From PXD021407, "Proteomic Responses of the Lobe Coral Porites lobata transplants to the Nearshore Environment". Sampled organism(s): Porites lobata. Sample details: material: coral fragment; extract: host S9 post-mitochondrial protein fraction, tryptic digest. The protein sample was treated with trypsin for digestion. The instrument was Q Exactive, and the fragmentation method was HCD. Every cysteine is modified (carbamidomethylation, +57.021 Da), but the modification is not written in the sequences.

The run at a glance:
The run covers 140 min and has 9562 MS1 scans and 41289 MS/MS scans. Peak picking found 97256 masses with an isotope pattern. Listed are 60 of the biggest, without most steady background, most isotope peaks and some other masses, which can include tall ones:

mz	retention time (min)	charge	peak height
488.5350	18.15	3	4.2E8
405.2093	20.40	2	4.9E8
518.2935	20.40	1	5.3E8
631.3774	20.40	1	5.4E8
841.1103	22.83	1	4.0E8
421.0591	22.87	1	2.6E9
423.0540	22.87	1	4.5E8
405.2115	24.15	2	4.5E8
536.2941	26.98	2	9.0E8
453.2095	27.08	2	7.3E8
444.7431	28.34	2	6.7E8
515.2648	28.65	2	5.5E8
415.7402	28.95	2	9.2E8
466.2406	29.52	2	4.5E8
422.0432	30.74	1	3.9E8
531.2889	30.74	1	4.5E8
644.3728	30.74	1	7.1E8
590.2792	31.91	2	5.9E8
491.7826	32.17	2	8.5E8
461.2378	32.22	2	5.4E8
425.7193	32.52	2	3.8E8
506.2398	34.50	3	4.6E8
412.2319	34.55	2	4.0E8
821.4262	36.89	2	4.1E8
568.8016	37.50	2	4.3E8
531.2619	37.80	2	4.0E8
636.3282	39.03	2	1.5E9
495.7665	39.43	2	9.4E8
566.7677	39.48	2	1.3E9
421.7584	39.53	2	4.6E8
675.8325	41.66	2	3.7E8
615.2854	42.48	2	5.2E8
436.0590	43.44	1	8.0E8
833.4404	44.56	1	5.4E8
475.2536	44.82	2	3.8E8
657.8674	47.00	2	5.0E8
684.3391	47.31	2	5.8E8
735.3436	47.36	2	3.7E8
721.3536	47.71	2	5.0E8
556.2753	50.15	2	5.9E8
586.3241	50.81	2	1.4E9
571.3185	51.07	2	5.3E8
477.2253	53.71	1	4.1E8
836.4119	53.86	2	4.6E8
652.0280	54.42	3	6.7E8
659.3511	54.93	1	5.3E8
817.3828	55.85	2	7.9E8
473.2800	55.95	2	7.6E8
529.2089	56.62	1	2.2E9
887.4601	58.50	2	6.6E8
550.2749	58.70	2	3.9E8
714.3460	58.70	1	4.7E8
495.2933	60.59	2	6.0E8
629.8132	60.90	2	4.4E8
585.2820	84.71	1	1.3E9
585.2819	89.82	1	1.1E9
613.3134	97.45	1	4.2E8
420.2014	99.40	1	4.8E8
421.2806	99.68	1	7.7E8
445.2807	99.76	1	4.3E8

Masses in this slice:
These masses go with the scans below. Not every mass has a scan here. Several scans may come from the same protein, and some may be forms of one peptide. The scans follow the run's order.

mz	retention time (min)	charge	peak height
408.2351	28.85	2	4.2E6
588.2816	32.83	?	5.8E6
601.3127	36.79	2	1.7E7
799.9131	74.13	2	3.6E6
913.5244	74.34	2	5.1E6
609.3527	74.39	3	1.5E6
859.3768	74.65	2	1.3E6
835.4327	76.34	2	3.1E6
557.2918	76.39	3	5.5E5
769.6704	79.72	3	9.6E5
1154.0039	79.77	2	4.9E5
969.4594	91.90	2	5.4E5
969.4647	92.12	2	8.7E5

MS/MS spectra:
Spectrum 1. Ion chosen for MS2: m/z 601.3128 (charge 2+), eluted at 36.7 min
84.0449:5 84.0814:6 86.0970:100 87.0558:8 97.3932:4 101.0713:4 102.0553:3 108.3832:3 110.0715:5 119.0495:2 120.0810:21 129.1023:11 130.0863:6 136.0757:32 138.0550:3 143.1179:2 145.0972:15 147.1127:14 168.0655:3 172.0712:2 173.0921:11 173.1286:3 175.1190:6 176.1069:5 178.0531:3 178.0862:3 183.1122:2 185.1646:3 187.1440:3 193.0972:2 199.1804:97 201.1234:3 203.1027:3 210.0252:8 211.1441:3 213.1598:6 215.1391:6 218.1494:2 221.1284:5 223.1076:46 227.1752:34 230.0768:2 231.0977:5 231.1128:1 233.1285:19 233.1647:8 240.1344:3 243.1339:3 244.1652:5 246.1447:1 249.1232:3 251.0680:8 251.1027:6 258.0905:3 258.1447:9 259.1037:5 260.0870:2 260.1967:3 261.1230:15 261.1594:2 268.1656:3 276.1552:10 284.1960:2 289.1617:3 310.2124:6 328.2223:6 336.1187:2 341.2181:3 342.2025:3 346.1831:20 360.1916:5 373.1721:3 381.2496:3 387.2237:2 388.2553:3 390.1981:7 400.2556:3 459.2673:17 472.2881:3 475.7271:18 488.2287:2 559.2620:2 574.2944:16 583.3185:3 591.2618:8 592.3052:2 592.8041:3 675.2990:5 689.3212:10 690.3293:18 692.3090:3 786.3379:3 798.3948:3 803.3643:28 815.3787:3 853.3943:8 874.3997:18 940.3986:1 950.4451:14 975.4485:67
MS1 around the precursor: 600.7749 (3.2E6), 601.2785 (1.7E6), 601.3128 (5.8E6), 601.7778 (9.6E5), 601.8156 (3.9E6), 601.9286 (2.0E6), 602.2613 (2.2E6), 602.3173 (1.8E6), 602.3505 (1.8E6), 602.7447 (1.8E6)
Match: LITANDDIGGGR (almost certain)
Protein: Lysosomal dipeptide transporter MFSD1 (PLOB_00021622, A0ABN8RNU1)
Annotation: 175.1190 (y1), 289.1617 (y3), 346.1831 (y4), 459.2673 (y5), 574.2944 (y6), 689.3212 (y7), 803.3643 (y8), 874.3997 (y9), 975.4485 (y10), 488.2287 (y10(2+)), 227.1752 (b2), 328.2223 (b3), 786.3379 (y8-NH3), 310.2124 (b3-H2O), 381.2496 (b4-H2O), 199.1804 (a2), 592.3052 (precursor-H2O(2+)), 592.8041 (precursor-NH3(2+)), 145.0972 (internal TA-CO), 172.0712 (internal GGG), 173.0921 (internal TA), 187.1440 (internal IT-CO), 215.1391 (internal IT), 230.0768 (internal ND), 86.0970 (imm. L/I), 87.0558 (imm. N)

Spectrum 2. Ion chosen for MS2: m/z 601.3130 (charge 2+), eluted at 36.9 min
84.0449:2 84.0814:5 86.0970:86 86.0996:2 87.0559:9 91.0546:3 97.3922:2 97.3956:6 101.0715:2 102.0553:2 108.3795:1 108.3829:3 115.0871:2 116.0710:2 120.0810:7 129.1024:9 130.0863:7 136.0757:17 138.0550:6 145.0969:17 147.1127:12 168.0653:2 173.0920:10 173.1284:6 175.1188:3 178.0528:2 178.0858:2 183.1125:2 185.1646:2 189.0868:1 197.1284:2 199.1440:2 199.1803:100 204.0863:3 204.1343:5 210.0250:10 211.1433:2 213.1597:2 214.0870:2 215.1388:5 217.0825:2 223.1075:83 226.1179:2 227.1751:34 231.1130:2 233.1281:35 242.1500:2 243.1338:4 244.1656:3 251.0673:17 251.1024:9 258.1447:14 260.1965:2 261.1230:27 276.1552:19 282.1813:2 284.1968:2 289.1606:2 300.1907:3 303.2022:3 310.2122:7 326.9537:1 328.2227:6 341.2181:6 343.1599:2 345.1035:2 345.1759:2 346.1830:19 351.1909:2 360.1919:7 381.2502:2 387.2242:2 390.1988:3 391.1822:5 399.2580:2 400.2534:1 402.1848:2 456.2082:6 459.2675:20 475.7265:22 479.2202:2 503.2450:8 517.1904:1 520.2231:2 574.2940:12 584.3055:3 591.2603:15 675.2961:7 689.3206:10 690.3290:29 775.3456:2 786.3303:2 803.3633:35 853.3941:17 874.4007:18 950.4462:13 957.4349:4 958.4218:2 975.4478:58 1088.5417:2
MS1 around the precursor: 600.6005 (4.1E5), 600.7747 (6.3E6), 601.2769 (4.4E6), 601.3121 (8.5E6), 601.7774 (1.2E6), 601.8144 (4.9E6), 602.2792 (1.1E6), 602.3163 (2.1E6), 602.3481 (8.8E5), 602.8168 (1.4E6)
The same precursor as scan 1 and at about the same time. Recurring here: that scan's y3, y4, y5, y6, y7, y8, y9 and y10.
Match: LITANDDIGGGR (almost certain)
Protein: Lysosomal dipeptide transporter MFSD1 (PLOB_00021622, A0ABN8RNU1)
Annotation: 175.1188 (y1), 289.1606 (y3), 346.1830 (y4), 459.2675 (y5), 574.2940 (y6), 689.3206 (y7), 803.3633 (y8), 402.1848 (y8(2+)), 874.4007 (y9), 975.4478 (y10), 1088.5417 (y11), 227.1751 (b2), 328.2227 (b3), 399.2580 (b4), 786.3303 (y8-NH3), 957.4349 (y10-H2O), 958.4218 (y10-NH3), 479.2202 (y10-H2O(2+)), 310.2122 (b3-H2O), 381.2502 (b4-H2O), 199.1803 (a2), 145.0969 (internal TA-CO), 173.0920 (internal TA), 197.1284 (internal IT-H2O), 215.1388 (internal IT), 343.1599 (internal DIGG), 345.1035 (internal NDD), 86.0970 (imm. L/I), 87.0559 (imm. N)

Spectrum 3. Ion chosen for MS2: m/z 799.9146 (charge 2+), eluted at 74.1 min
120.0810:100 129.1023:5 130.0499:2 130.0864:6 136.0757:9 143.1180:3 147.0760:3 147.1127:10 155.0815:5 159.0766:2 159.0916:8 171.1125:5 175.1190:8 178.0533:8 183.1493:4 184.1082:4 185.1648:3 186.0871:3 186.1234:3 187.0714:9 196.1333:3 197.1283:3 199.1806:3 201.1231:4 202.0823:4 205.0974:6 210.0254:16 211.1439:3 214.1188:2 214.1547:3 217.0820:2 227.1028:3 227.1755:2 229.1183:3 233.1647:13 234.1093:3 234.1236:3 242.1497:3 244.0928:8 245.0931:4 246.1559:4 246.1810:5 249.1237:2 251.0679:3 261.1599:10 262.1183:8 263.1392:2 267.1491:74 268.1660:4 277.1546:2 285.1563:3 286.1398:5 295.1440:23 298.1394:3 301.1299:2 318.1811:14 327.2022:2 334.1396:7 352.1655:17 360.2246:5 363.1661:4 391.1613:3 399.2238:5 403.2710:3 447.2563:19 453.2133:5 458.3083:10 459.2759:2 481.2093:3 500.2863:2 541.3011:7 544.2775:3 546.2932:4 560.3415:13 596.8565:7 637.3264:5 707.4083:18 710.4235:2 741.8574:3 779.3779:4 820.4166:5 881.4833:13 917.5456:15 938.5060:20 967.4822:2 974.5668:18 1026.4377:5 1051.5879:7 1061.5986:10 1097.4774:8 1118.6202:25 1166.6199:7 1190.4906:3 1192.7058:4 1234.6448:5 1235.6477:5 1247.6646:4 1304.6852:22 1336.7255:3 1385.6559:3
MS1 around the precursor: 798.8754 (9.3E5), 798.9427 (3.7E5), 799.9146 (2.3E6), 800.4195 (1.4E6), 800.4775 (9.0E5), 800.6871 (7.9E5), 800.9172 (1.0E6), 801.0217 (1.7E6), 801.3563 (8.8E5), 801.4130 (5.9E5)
Match: FFGEGSGPIFLSNVK (almost certain)
Protein: Lysosomal dipeptide transporter MFSD1 (PLOB_00021622, A0ABN8RNU1)
Annotation: 147.1127 (y1), 246.1810 (y2), 360.2246 (y3), 447.2563 (y4), 560.3415 (y5), 707.4083 (y6), 917.5456 (y8), 459.2759 (y8(2+)), 974.5668 (y9), 1061.5986 (y10), 1118.6202 (y11), 1247.6646 (y12), 1304.6852 (y13), 295.1440 (b2), 352.1655 (b3), 481.2093 (b4), 129.1023 (y1-H2O), 130.0864 (y1-NH3), 267.1491 (a2), 453.2133 (a4), 155.0815 (internal GP), 159.0766 (internal GE-CO), 183.1493 (internal PI-CO), 186.1234 (internal NV-CO), 187.0714 (internal GE), 201.1231 (internal LS), 202.0823 (internal SN), 205.0974 (internal FG), 211.1439 (internal PI), 214.1188 (internal NV), 233.1647 (internal IF-CO), 244.0928 (internal GEG), 261.1599 (internal IF), 268.1660 (internal GPI), 334.1396 (internal FGE), 391.1613 (internal FGEG), 120.0810 (imm. F)

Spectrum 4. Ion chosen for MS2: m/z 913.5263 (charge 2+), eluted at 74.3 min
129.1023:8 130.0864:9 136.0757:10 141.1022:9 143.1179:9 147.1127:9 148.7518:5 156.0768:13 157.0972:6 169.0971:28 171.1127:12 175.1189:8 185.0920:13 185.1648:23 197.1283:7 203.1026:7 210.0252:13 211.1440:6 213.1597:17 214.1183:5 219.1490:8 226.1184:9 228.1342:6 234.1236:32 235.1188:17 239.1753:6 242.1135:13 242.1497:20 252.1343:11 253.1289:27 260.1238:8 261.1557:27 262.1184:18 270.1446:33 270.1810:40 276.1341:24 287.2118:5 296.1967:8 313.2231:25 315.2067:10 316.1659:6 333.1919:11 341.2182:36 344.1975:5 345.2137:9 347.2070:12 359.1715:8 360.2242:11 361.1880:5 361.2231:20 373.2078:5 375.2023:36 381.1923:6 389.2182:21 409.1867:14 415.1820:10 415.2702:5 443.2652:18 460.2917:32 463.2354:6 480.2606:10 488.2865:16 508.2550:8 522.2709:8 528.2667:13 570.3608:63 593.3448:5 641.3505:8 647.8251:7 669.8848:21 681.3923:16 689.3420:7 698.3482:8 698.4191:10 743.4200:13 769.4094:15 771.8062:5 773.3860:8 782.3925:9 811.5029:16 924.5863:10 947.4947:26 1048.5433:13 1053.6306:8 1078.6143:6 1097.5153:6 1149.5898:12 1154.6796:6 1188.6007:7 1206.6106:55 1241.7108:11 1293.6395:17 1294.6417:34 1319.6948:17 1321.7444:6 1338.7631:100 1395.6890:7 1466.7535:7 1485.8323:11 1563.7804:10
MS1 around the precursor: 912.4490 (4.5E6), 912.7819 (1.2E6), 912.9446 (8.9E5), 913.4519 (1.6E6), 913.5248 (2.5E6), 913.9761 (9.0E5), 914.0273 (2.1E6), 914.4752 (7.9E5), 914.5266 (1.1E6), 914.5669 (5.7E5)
Match: VLGAFPSTEIIQPLVNK (almost certain)
Protein: Uncharacterized protein (PLOB_00044249, A0ABN8SFY8)
Annotation: 147.1127 (y1), 261.1557 (y2), 360.2242 (y3), 570.3608 (y5), 698.4191 (y6), 811.5029 (y7), 924.5863 (y8), 1053.6306 (y9), 1154.6796 (y10), 1241.7108 (y11), 1338.7631 (y12), 669.8848 (y12(2+)), 1485.8323 (y13), 743.4200 (y13(2+)), 213.1597 (b2), 270.1810 (b3), 341.2182 (b4), 488.2865 (b5), 129.1023 (y1-H2O), 130.0864 (y1-NH3), 681.3923 (y6-NH3), 1321.7444 (y12-NH3), 185.1648 (a2), 313.2231 (a4), 460.2917 (a5), 242.1497 (internal LGA), 276.1341 (internal GAF), 316.1659 (internal AFP), 389.2182 (internal LGAF), 415.1820 (internal PSTE), 528.2667 (internal PSTEI), 641.3505 (internal PSTEII)

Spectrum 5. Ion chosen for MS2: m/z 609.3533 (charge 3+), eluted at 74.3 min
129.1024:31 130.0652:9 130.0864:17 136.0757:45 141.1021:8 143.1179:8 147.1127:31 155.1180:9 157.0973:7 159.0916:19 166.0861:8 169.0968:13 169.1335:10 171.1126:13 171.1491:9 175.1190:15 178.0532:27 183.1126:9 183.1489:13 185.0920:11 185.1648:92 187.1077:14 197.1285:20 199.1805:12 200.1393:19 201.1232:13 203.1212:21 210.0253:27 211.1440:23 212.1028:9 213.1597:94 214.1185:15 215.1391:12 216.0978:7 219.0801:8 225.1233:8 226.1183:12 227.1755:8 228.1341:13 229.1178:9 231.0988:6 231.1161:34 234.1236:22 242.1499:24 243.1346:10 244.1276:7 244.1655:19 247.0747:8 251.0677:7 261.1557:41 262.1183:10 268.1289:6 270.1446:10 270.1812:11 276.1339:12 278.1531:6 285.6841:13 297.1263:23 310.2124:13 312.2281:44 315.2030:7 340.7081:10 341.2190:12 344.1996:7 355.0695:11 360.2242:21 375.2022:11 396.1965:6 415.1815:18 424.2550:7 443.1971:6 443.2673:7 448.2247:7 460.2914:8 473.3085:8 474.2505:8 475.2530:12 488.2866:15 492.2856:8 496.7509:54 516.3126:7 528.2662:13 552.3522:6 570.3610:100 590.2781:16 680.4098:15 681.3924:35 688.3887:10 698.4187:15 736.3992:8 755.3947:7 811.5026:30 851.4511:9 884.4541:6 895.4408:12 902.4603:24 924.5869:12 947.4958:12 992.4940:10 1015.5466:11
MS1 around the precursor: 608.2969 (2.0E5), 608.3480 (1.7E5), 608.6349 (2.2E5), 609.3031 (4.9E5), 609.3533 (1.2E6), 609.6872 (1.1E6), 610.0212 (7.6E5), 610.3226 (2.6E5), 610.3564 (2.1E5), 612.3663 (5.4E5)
The same neutral mass as scan 4, at another charge and at about the same time. Shared peaks include scan 4's b5, y1, y2, y3, y5, y6, y7 and y8.
Match: VLGAFPSTEIIQPLVNK (almost certain)
Protein: Uncharacterized protein (PLOB_00044249, A0ABN8SFY8)
Annotation: 147.1127 (y1), 261.1557 (y2), 360.2242 (y3), 473.3085 (y4), 570.3610 (y5), 285.6841 (y5(2+)), 698.4187 (y6), 811.5026 (y7), 924.5869 (y8), 213.1597 (b2), 270.1812 (b3), 341.2190 (b4), 488.2866 (b5), 902.4603 (b9), 1015.5466 (b10), 129.1024 (y1-H2O), 130.0864 (y1-NH3), 244.1276 (y2-NH3), 681.3924 (y6-NH3), 884.4541 (b9-H2O), 185.1648 (a2), 460.2914 (a5), 242.1499 (internal LGA), 276.1339 (internal GAF), 310.2124 (internal PLV), 415.1815 (internal PSTE), 424.2550 (internal PLVN), 528.2662 (internal PSTEI)

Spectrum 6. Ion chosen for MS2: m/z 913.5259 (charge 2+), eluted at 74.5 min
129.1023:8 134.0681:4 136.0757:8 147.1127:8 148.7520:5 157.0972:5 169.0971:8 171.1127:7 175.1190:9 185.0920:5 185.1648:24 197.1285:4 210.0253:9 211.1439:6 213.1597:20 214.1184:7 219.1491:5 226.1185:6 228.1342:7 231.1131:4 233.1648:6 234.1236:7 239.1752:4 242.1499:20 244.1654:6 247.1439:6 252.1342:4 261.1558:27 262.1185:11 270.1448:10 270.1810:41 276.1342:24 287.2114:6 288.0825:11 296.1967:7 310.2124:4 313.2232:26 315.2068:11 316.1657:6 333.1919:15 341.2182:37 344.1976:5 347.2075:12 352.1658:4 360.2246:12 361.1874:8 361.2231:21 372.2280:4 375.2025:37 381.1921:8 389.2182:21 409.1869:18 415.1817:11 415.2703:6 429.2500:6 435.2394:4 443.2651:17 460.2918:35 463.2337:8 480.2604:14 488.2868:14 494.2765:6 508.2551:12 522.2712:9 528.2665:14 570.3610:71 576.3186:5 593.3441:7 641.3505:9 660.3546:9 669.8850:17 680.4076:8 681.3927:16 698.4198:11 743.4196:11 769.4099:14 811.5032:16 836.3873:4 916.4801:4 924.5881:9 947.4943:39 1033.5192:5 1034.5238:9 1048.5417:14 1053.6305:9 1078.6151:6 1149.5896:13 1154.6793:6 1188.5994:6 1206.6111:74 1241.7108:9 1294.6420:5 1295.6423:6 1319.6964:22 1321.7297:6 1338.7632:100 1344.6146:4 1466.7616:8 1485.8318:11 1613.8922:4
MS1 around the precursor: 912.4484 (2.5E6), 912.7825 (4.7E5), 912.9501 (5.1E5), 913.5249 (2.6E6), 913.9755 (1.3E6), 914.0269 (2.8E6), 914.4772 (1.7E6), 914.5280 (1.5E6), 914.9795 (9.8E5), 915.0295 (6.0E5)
The same precursor as scan 4 and at about the same time. Recurring here: scan 4's y8, y9, y10, y11, y12, y12(2+), y13 and y13(2+).
Match: VLGAFPSTEIIQPLVNK (almost certain)
Protein: Uncharacterized protein (PLOB_00044249, A0ABN8SFY8)
Annotation: 147.1127 (y1), 261.1558 (y2), 360.2246 (y3), 570.3610 (y5), 698.4198 (y6), 811.5032 (y7), 924.5881 (y8), 1053.6305 (y9), 1154.6793 (y10), 1241.7108 (y11), 1338.7632 (y12), 669.8850 (y12(2+)), 1485.8318 (y13), 743.4196 (y13(2+)), 1613.8922 (y15), 213.1597 (b2), 270.1810 (b3), 341.2182 (b4), 488.2868 (b5), 129.1023 (y1-H2O), 681.3927 (y6-NH3), 1321.7297 (y12-NH3), 185.1648 (a2), 313.2232 (a4), 460.2918 (a5), 242.1499 (internal LGA), 276.1342 (internal GAF), 310.2124 (internal PLV), 316.1657 (internal AFP), 389.2182 (internal LGAF), 415.1817 (internal PSTE), 528.2665 (internal PSTEI), 641.3505 (internal PSTEII)

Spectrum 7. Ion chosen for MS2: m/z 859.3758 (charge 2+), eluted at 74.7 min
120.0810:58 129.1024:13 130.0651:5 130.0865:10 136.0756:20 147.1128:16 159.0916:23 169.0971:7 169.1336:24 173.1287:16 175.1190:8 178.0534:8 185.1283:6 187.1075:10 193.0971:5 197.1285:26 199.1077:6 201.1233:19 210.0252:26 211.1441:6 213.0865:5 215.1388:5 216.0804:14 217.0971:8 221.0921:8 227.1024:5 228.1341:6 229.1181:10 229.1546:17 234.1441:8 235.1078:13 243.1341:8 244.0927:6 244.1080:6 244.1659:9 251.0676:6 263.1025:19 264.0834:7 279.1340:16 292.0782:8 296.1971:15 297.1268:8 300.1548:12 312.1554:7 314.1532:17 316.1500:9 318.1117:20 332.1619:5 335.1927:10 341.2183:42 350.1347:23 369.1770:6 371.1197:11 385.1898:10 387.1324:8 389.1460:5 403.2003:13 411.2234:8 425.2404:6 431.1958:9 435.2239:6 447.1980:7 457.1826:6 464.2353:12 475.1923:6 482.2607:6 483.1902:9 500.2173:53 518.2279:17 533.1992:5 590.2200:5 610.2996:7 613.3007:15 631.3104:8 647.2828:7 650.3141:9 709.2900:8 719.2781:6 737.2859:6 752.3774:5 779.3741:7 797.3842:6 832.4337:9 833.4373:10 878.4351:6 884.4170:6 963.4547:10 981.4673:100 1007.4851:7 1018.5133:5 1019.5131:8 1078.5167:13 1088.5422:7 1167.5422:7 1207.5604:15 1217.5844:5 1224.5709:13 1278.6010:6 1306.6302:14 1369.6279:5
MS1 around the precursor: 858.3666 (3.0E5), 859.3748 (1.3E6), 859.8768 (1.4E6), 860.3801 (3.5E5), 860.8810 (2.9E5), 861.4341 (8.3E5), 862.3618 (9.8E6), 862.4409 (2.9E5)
Match: FDSGSGWPSFWETSK (almost certain)
Protein: Peptide-methionine (R)-S-oxide reductase (PLOB_00048443, A0ABN8PYZ0)
Annotation: 147.1128 (y1), 234.1441 (y2), 335.1927 (y3), 464.2353 (y4), 650.3141 (y5), 797.3842 (y6), 884.4170 (y7), 981.4673 (y8), 1167.5422 (y9), 1224.5709 (y10), 263.1025 (b2), 350.1347 (b3), 737.2859 (b7), 129.1024 (y1-H2O), 130.0865 (y1-NH3), 779.3741 (y6-H2O), 963.4547 (y8-H2O), 389.1460 (b4-H2O), 533.1992 (b6-H2O), 719.2781 (b7-H2O), 235.1078 (a2), 709.2900 (a7), 332.1619 (internal PSF), 647.2828 (internal PSFWE), 120.0810 (imm. F), 159.0916 (imm. W)

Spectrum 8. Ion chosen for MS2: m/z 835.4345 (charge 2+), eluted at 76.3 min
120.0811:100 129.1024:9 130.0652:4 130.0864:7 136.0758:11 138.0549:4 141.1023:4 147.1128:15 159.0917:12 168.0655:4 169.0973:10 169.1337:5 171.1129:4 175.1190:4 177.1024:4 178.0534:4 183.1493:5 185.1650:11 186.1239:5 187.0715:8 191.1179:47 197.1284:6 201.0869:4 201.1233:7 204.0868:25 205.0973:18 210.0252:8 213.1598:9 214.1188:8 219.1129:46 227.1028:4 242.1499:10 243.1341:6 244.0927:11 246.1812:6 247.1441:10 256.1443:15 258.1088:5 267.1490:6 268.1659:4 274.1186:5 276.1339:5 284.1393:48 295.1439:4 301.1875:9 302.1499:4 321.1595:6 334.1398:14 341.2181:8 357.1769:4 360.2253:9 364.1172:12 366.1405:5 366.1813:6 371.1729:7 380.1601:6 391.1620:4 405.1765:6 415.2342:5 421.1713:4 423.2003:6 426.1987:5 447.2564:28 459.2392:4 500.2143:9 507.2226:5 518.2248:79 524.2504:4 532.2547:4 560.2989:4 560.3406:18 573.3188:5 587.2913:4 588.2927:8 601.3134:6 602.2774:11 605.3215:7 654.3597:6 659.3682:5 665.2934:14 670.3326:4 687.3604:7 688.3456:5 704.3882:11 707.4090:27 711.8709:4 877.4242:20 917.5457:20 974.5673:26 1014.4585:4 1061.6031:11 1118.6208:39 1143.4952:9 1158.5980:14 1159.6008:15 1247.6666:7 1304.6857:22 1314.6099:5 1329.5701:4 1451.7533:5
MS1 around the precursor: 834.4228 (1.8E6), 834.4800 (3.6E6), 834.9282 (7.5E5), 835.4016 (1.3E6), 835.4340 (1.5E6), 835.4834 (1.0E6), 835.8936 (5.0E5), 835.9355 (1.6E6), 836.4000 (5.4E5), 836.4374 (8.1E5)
Against scan 3, this peptide measures about 71.04 Da heavier. Recurring here: that scan's y5, y6, y8, y9, y10, y11, y12 and y13. Shifted by that mass: that scan's b2 to 366.1813 (b3 here), b3 to 423.2003 (b4 here).
Match: AFFGEGSGPIFLSNVK (almost certain)
Protein: Lysosomal dipeptide transporter MFSD1 (PLOB_00021622, A0ABN8RNU1)
Annotation: 147.1128 (y1), 246.1812 (y2), 360.2253 (y3), 447.2564 (y4), 560.3406 (y5), 707.4090 (y6), 917.5457 (y8), 974.5673 (y9), 1061.6031 (y10), 1118.6208 (y11), 1247.6666 (y12), 1304.6857 (y13), 1451.7533 (y14), 219.1129 (b2), 366.1813 (b3), 423.2003 (b4), 129.1024 (y1-H2O), 130.0864 (y1-NH3), 191.1179 (a2), 244.0927 (internal GEG), 268.1659 (internal GPI), 334.1398 (internal FGE), 391.1620 (internal FGEG), 415.2342 (internal GPIF), 120.0811 (imm. F)

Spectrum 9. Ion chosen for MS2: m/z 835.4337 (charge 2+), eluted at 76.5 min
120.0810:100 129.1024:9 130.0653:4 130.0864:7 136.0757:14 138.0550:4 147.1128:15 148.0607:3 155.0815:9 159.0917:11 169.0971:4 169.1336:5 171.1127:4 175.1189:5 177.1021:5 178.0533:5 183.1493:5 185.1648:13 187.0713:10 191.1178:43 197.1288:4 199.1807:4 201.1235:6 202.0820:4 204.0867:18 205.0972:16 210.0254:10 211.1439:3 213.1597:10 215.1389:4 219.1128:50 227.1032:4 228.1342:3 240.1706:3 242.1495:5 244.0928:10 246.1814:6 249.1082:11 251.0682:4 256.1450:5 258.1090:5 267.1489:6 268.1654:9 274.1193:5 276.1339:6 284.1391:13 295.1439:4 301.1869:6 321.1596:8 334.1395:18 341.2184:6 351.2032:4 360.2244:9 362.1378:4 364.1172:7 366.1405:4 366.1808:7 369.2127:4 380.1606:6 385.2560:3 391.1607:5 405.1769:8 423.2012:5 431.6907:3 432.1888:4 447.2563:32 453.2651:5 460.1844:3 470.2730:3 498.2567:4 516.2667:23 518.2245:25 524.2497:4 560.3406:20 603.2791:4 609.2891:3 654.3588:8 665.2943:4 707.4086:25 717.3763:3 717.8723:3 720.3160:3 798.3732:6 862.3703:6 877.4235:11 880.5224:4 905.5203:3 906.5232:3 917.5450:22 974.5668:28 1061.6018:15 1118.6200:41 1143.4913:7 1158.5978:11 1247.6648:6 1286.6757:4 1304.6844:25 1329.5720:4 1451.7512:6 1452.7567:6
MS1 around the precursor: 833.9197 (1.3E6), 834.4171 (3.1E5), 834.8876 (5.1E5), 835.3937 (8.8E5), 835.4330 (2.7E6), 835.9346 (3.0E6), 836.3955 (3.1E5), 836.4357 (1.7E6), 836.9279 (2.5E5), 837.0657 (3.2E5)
Same precursor as scan 8 and at about the same time. Shared peaks include scan 8's y6, y8, y9, y10, y11, y12, y13 and y14.
Match: AFFGEGSGPIFLSNVK (almost certain)
Protein: Lysosomal dipeptide transporter MFSD1 (PLOB_00021622, A0ABN8RNU1)
Annotation: 147.1128 (y1), 246.1814 (y2), 360.2244 (y3), 447.2563 (y4), 560.3406 (y5), 707.4086 (y6), 917.5450 (y8), 974.5668 (y9), 1061.6018 (y10), 1118.6200 (y11), 1247.6648 (y12), 1304.6844 (y13), 1451.7512 (y14), 219.1128 (b2), 366.1808 (b3), 423.2012 (b4), 129.1024 (y1-H2O), 130.0864 (y1-NH3), 1286.6757 (y13-H2O), 717.3763 (y14-H2O(2+)), 717.8723 (y14-NH3(2+)), 191.1178 (a2), 155.0815 (internal GP), 177.1021 (internal FG-CO), 183.1493 (internal PI-CO), 187.0713 (internal GE), 201.1235 (internal LS), 202.0820 (internal SN), 205.0972 (internal FG), 211.1439 (internal PI), 244.0928 (internal GEG), 267.1489 (internal FF-CO), 268.1654 (internal GPI), 295.1439 (internal FF), 334.1395 (internal FGE), 391.1607 (internal FGEG), 120.0810 (imm. F), 1452.7567 (y14 M+1)

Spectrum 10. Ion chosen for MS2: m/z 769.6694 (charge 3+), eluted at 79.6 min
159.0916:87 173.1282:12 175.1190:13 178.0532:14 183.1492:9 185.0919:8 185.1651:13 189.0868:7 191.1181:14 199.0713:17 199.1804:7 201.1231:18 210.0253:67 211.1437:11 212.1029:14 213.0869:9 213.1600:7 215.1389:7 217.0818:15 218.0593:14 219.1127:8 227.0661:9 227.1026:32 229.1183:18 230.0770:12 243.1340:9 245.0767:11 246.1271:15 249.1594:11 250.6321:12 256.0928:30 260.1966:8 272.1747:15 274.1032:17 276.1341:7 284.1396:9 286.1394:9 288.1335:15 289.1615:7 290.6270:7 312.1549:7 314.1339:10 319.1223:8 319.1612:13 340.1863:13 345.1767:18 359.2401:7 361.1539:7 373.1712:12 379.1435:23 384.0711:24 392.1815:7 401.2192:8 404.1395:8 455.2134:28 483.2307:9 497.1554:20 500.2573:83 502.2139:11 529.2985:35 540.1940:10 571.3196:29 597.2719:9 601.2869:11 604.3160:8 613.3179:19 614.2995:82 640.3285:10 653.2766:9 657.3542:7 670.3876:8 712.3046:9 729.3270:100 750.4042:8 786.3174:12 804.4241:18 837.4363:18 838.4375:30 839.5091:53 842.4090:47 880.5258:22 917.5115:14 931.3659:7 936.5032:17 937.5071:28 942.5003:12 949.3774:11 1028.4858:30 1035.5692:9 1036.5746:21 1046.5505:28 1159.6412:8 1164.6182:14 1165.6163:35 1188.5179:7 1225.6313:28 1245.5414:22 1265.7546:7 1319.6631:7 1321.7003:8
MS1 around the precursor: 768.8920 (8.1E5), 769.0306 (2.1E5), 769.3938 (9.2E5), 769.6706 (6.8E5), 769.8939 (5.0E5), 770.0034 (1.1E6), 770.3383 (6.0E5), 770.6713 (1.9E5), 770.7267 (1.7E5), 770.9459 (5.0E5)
Match: EDSPELDYLGCWIDNPNNR (almost certain)
Protein: a variant or close relative of Lysosomal dipeptide transporter MFSD1 (PLOB_00021622, A0ABN8RNU1)
Annotation: 175.1190 (y1), 289.1615 (y2), 500.2573 (y4), 250.6321 (y4(2+)), 614.2995 (y5), 729.3270 (y6), 842.4090 (y7), 1028.4858 (y8), 1188.5179 (y9), 1245.5414 (y10), 245.0767 (b2), 786.3174 (b7), 949.3774 (b8), 483.2307 (y4-NH3), 597.2719 (y5-NH3), 712.3046 (y6-NH3), 227.0661 (b2-H2O), 540.1940 (b5-H2O), 653.2766 (b6-H2O), 931.3659 (b8-H2O), 217.0818 (a2), 314.1339 (internal SPE), 340.1863 (internal PEL), 392.1815 (internal LDY), 404.1395 (internal GCW), 455.2134 (internal PELD), 159.0916 (imm. W)
Likely interfering peptide: AFCIELFQPIGDK (2+), giving 219.1127 (b2), 319.1612 (y3), 379.1435 (b3), 529.2985 (y5), 657.3542 (y6), 804.4241 (y7), 917.5115 (y8), 1046.5505 (y9), 1159.6412 (y10), 1319.6631 (y11)

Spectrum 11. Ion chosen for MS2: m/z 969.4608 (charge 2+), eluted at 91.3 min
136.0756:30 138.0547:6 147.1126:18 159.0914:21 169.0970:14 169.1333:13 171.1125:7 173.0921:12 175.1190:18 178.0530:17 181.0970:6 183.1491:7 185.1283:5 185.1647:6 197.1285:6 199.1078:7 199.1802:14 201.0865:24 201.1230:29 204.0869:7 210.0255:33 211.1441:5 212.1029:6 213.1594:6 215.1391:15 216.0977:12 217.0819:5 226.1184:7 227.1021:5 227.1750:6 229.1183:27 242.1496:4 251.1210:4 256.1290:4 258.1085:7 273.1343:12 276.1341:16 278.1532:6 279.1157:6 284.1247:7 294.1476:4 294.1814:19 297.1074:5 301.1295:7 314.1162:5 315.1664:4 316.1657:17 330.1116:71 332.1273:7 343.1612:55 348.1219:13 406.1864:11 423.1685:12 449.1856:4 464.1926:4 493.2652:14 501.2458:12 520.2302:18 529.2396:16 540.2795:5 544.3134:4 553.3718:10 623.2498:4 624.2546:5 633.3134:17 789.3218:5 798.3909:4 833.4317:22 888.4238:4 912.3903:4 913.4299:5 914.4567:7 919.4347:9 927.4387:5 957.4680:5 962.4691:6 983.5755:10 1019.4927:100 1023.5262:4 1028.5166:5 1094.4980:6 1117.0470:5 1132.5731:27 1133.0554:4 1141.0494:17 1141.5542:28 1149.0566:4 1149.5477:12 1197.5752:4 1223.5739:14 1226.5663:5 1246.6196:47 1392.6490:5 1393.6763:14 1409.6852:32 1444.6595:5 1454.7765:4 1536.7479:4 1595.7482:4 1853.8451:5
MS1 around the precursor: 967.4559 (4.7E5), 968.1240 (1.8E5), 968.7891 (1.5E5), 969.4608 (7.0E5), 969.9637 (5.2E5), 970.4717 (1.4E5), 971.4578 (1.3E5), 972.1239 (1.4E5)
Match: DINWYNIGETVLNCAR (almost certain)
Protein: Lysosomal dipeptide transporter MFSD1 (PLOB_00021622, A0ABN8RNU1)
Annotation: 175.1190 (y1), 406.1864 (y3), 520.2302 (y4), 633.3134 (y5), 833.4317 (y7), 962.4691 (y8), 1019.4927 (y9), 1132.5731 (y10), 1246.6196 (y11), 1409.6852 (y12), 798.3909 (y13(2+)), 229.1183 (b2), 343.1612 (b3), 529.2396 (b4), 919.4347 (b7), 501.2458 (y9-H2O(2+)), 1392.6490 (y12-NH3), 789.3218 (b6-NH3), 201.1230 (a2), 315.1664 (a3), 171.1125 (internal IG), 185.1647 (internal VL-CO), 213.1594 (internal VL), 273.1343 (internal NW-CO), 301.1295 (internal NW), 464.1926 (internal NWY), 136.0756 (imm. Y), 159.0914 (imm. W)

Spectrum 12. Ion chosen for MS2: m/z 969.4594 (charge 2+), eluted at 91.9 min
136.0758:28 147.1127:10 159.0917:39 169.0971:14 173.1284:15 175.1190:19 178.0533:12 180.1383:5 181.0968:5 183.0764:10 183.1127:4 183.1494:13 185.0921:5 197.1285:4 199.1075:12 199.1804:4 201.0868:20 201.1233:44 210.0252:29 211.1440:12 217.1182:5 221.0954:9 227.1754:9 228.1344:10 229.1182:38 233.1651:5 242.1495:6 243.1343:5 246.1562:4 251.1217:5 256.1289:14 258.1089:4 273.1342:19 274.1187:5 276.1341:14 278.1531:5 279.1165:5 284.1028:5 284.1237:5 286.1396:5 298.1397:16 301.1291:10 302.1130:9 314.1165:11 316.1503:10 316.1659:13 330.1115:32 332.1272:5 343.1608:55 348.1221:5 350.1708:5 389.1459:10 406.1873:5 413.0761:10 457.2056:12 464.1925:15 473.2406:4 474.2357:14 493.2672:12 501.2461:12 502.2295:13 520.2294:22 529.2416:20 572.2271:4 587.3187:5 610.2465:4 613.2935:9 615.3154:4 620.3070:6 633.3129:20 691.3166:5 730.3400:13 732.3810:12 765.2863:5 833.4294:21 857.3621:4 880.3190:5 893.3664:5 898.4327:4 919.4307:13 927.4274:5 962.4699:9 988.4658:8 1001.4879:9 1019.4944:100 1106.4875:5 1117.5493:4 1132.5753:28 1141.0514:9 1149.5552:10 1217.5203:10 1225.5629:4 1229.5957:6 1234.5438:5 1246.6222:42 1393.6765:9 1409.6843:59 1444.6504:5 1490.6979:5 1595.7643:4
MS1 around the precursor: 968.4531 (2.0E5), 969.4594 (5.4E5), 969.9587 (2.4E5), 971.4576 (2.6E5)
The same precursor as scan 11. Shared peaks include scan 11's y4, y5, y7, y8, y9, y10, y11 and y12.
Match: DINWYNIGETVLNCAR (almost certain)
Protein: Lysosomal dipeptide transporter MFSD1 (PLOB_00021622, A0ABN8RNU1)
Annotation: 175.1190 (y1), 246.1562 (y2), 406.1873 (y3), 520.2294 (y4), 633.3129 (y5), 732.3810 (y6), 833.4294 (y7), 962.4699 (y8), 1019.4944 (y9), 1132.5753 (y10), 1246.6222 (y11), 1409.6843 (y12), 1595.7643 (y13), 229.1182 (b2), 343.1608 (b3), 529.2416 (b4), 919.4307 (b7), 1001.4879 (y9-H2O), 501.2461 (y9-H2O(2+)), 1229.5957 (y11-NH3), 201.1233 (a2), 228.1344 (internal IN), 273.1342 (internal NW-CO), 301.1291 (internal NW), 464.1925 (internal NWY), 136.0758 (imm. Y), 159.0917 (imm. W)

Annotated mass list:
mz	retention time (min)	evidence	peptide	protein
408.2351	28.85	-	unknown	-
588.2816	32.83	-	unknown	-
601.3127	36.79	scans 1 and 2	LITANDDIGGGR	Lysosomal dipeptide transporter MFSD1 (A0ABN8RNU1)
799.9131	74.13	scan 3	FFGEGSGPIFLSNVK	Lysosomal dipeptide transporter MFSD1 (A0ABN8RNU1)
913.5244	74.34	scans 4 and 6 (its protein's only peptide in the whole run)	VLGAFPSTEIIQPLVNK	Uncharacterized protein (A0ABN8SFY8) (rests on one peptide)
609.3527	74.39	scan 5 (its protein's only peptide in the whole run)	VLGAFPSTEIIQPLVNK	Uncharacterized protein (A0ABN8SFY8) (rests on one peptide)
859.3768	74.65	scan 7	FDSGSGWPSFWETSK	Peptide-methionine (R)-S-oxide reductase (A0ABN8PYZ0)
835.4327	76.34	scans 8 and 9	AFFGEGSGPIFLSNVK	Lysosomal dipeptide transporter MFSD1 (A0ABN8RNU1)
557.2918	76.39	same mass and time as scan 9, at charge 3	AFFGEGSGPIFLSNVK	Lysosomal dipeptide transporter MFSD1 (A0ABN8RNU1)
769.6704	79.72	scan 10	EDSPELDYLGCWIDNPNNR	a variant or close relative of Lysosomal dipeptide transporter MFSD1 (A0ABN8RNU1)
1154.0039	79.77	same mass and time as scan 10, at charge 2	EDSPELDYLGCWIDNPNNR	a variant or close relative of Lysosomal dipeptide transporter MFSD1 (A0ABN8RNU1)
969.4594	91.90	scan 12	DINWYNIGETVLNCAR	Lysosomal dipeptide transporter MFSD1 (A0ABN8RNU1)
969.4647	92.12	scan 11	DINWYNIGETVLNCAR	Lysosomal dipeptide transporter MFSD1 (A0ABN8RNU1)

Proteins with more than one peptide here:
- Scans 1, 2, 3, 8, 9, 10, 11 and 12: 5 peptides of Lysosomal dipeptide transporter MFSD1 (PLOB_00021622, A0ABN8RNU1) or of its close relatives.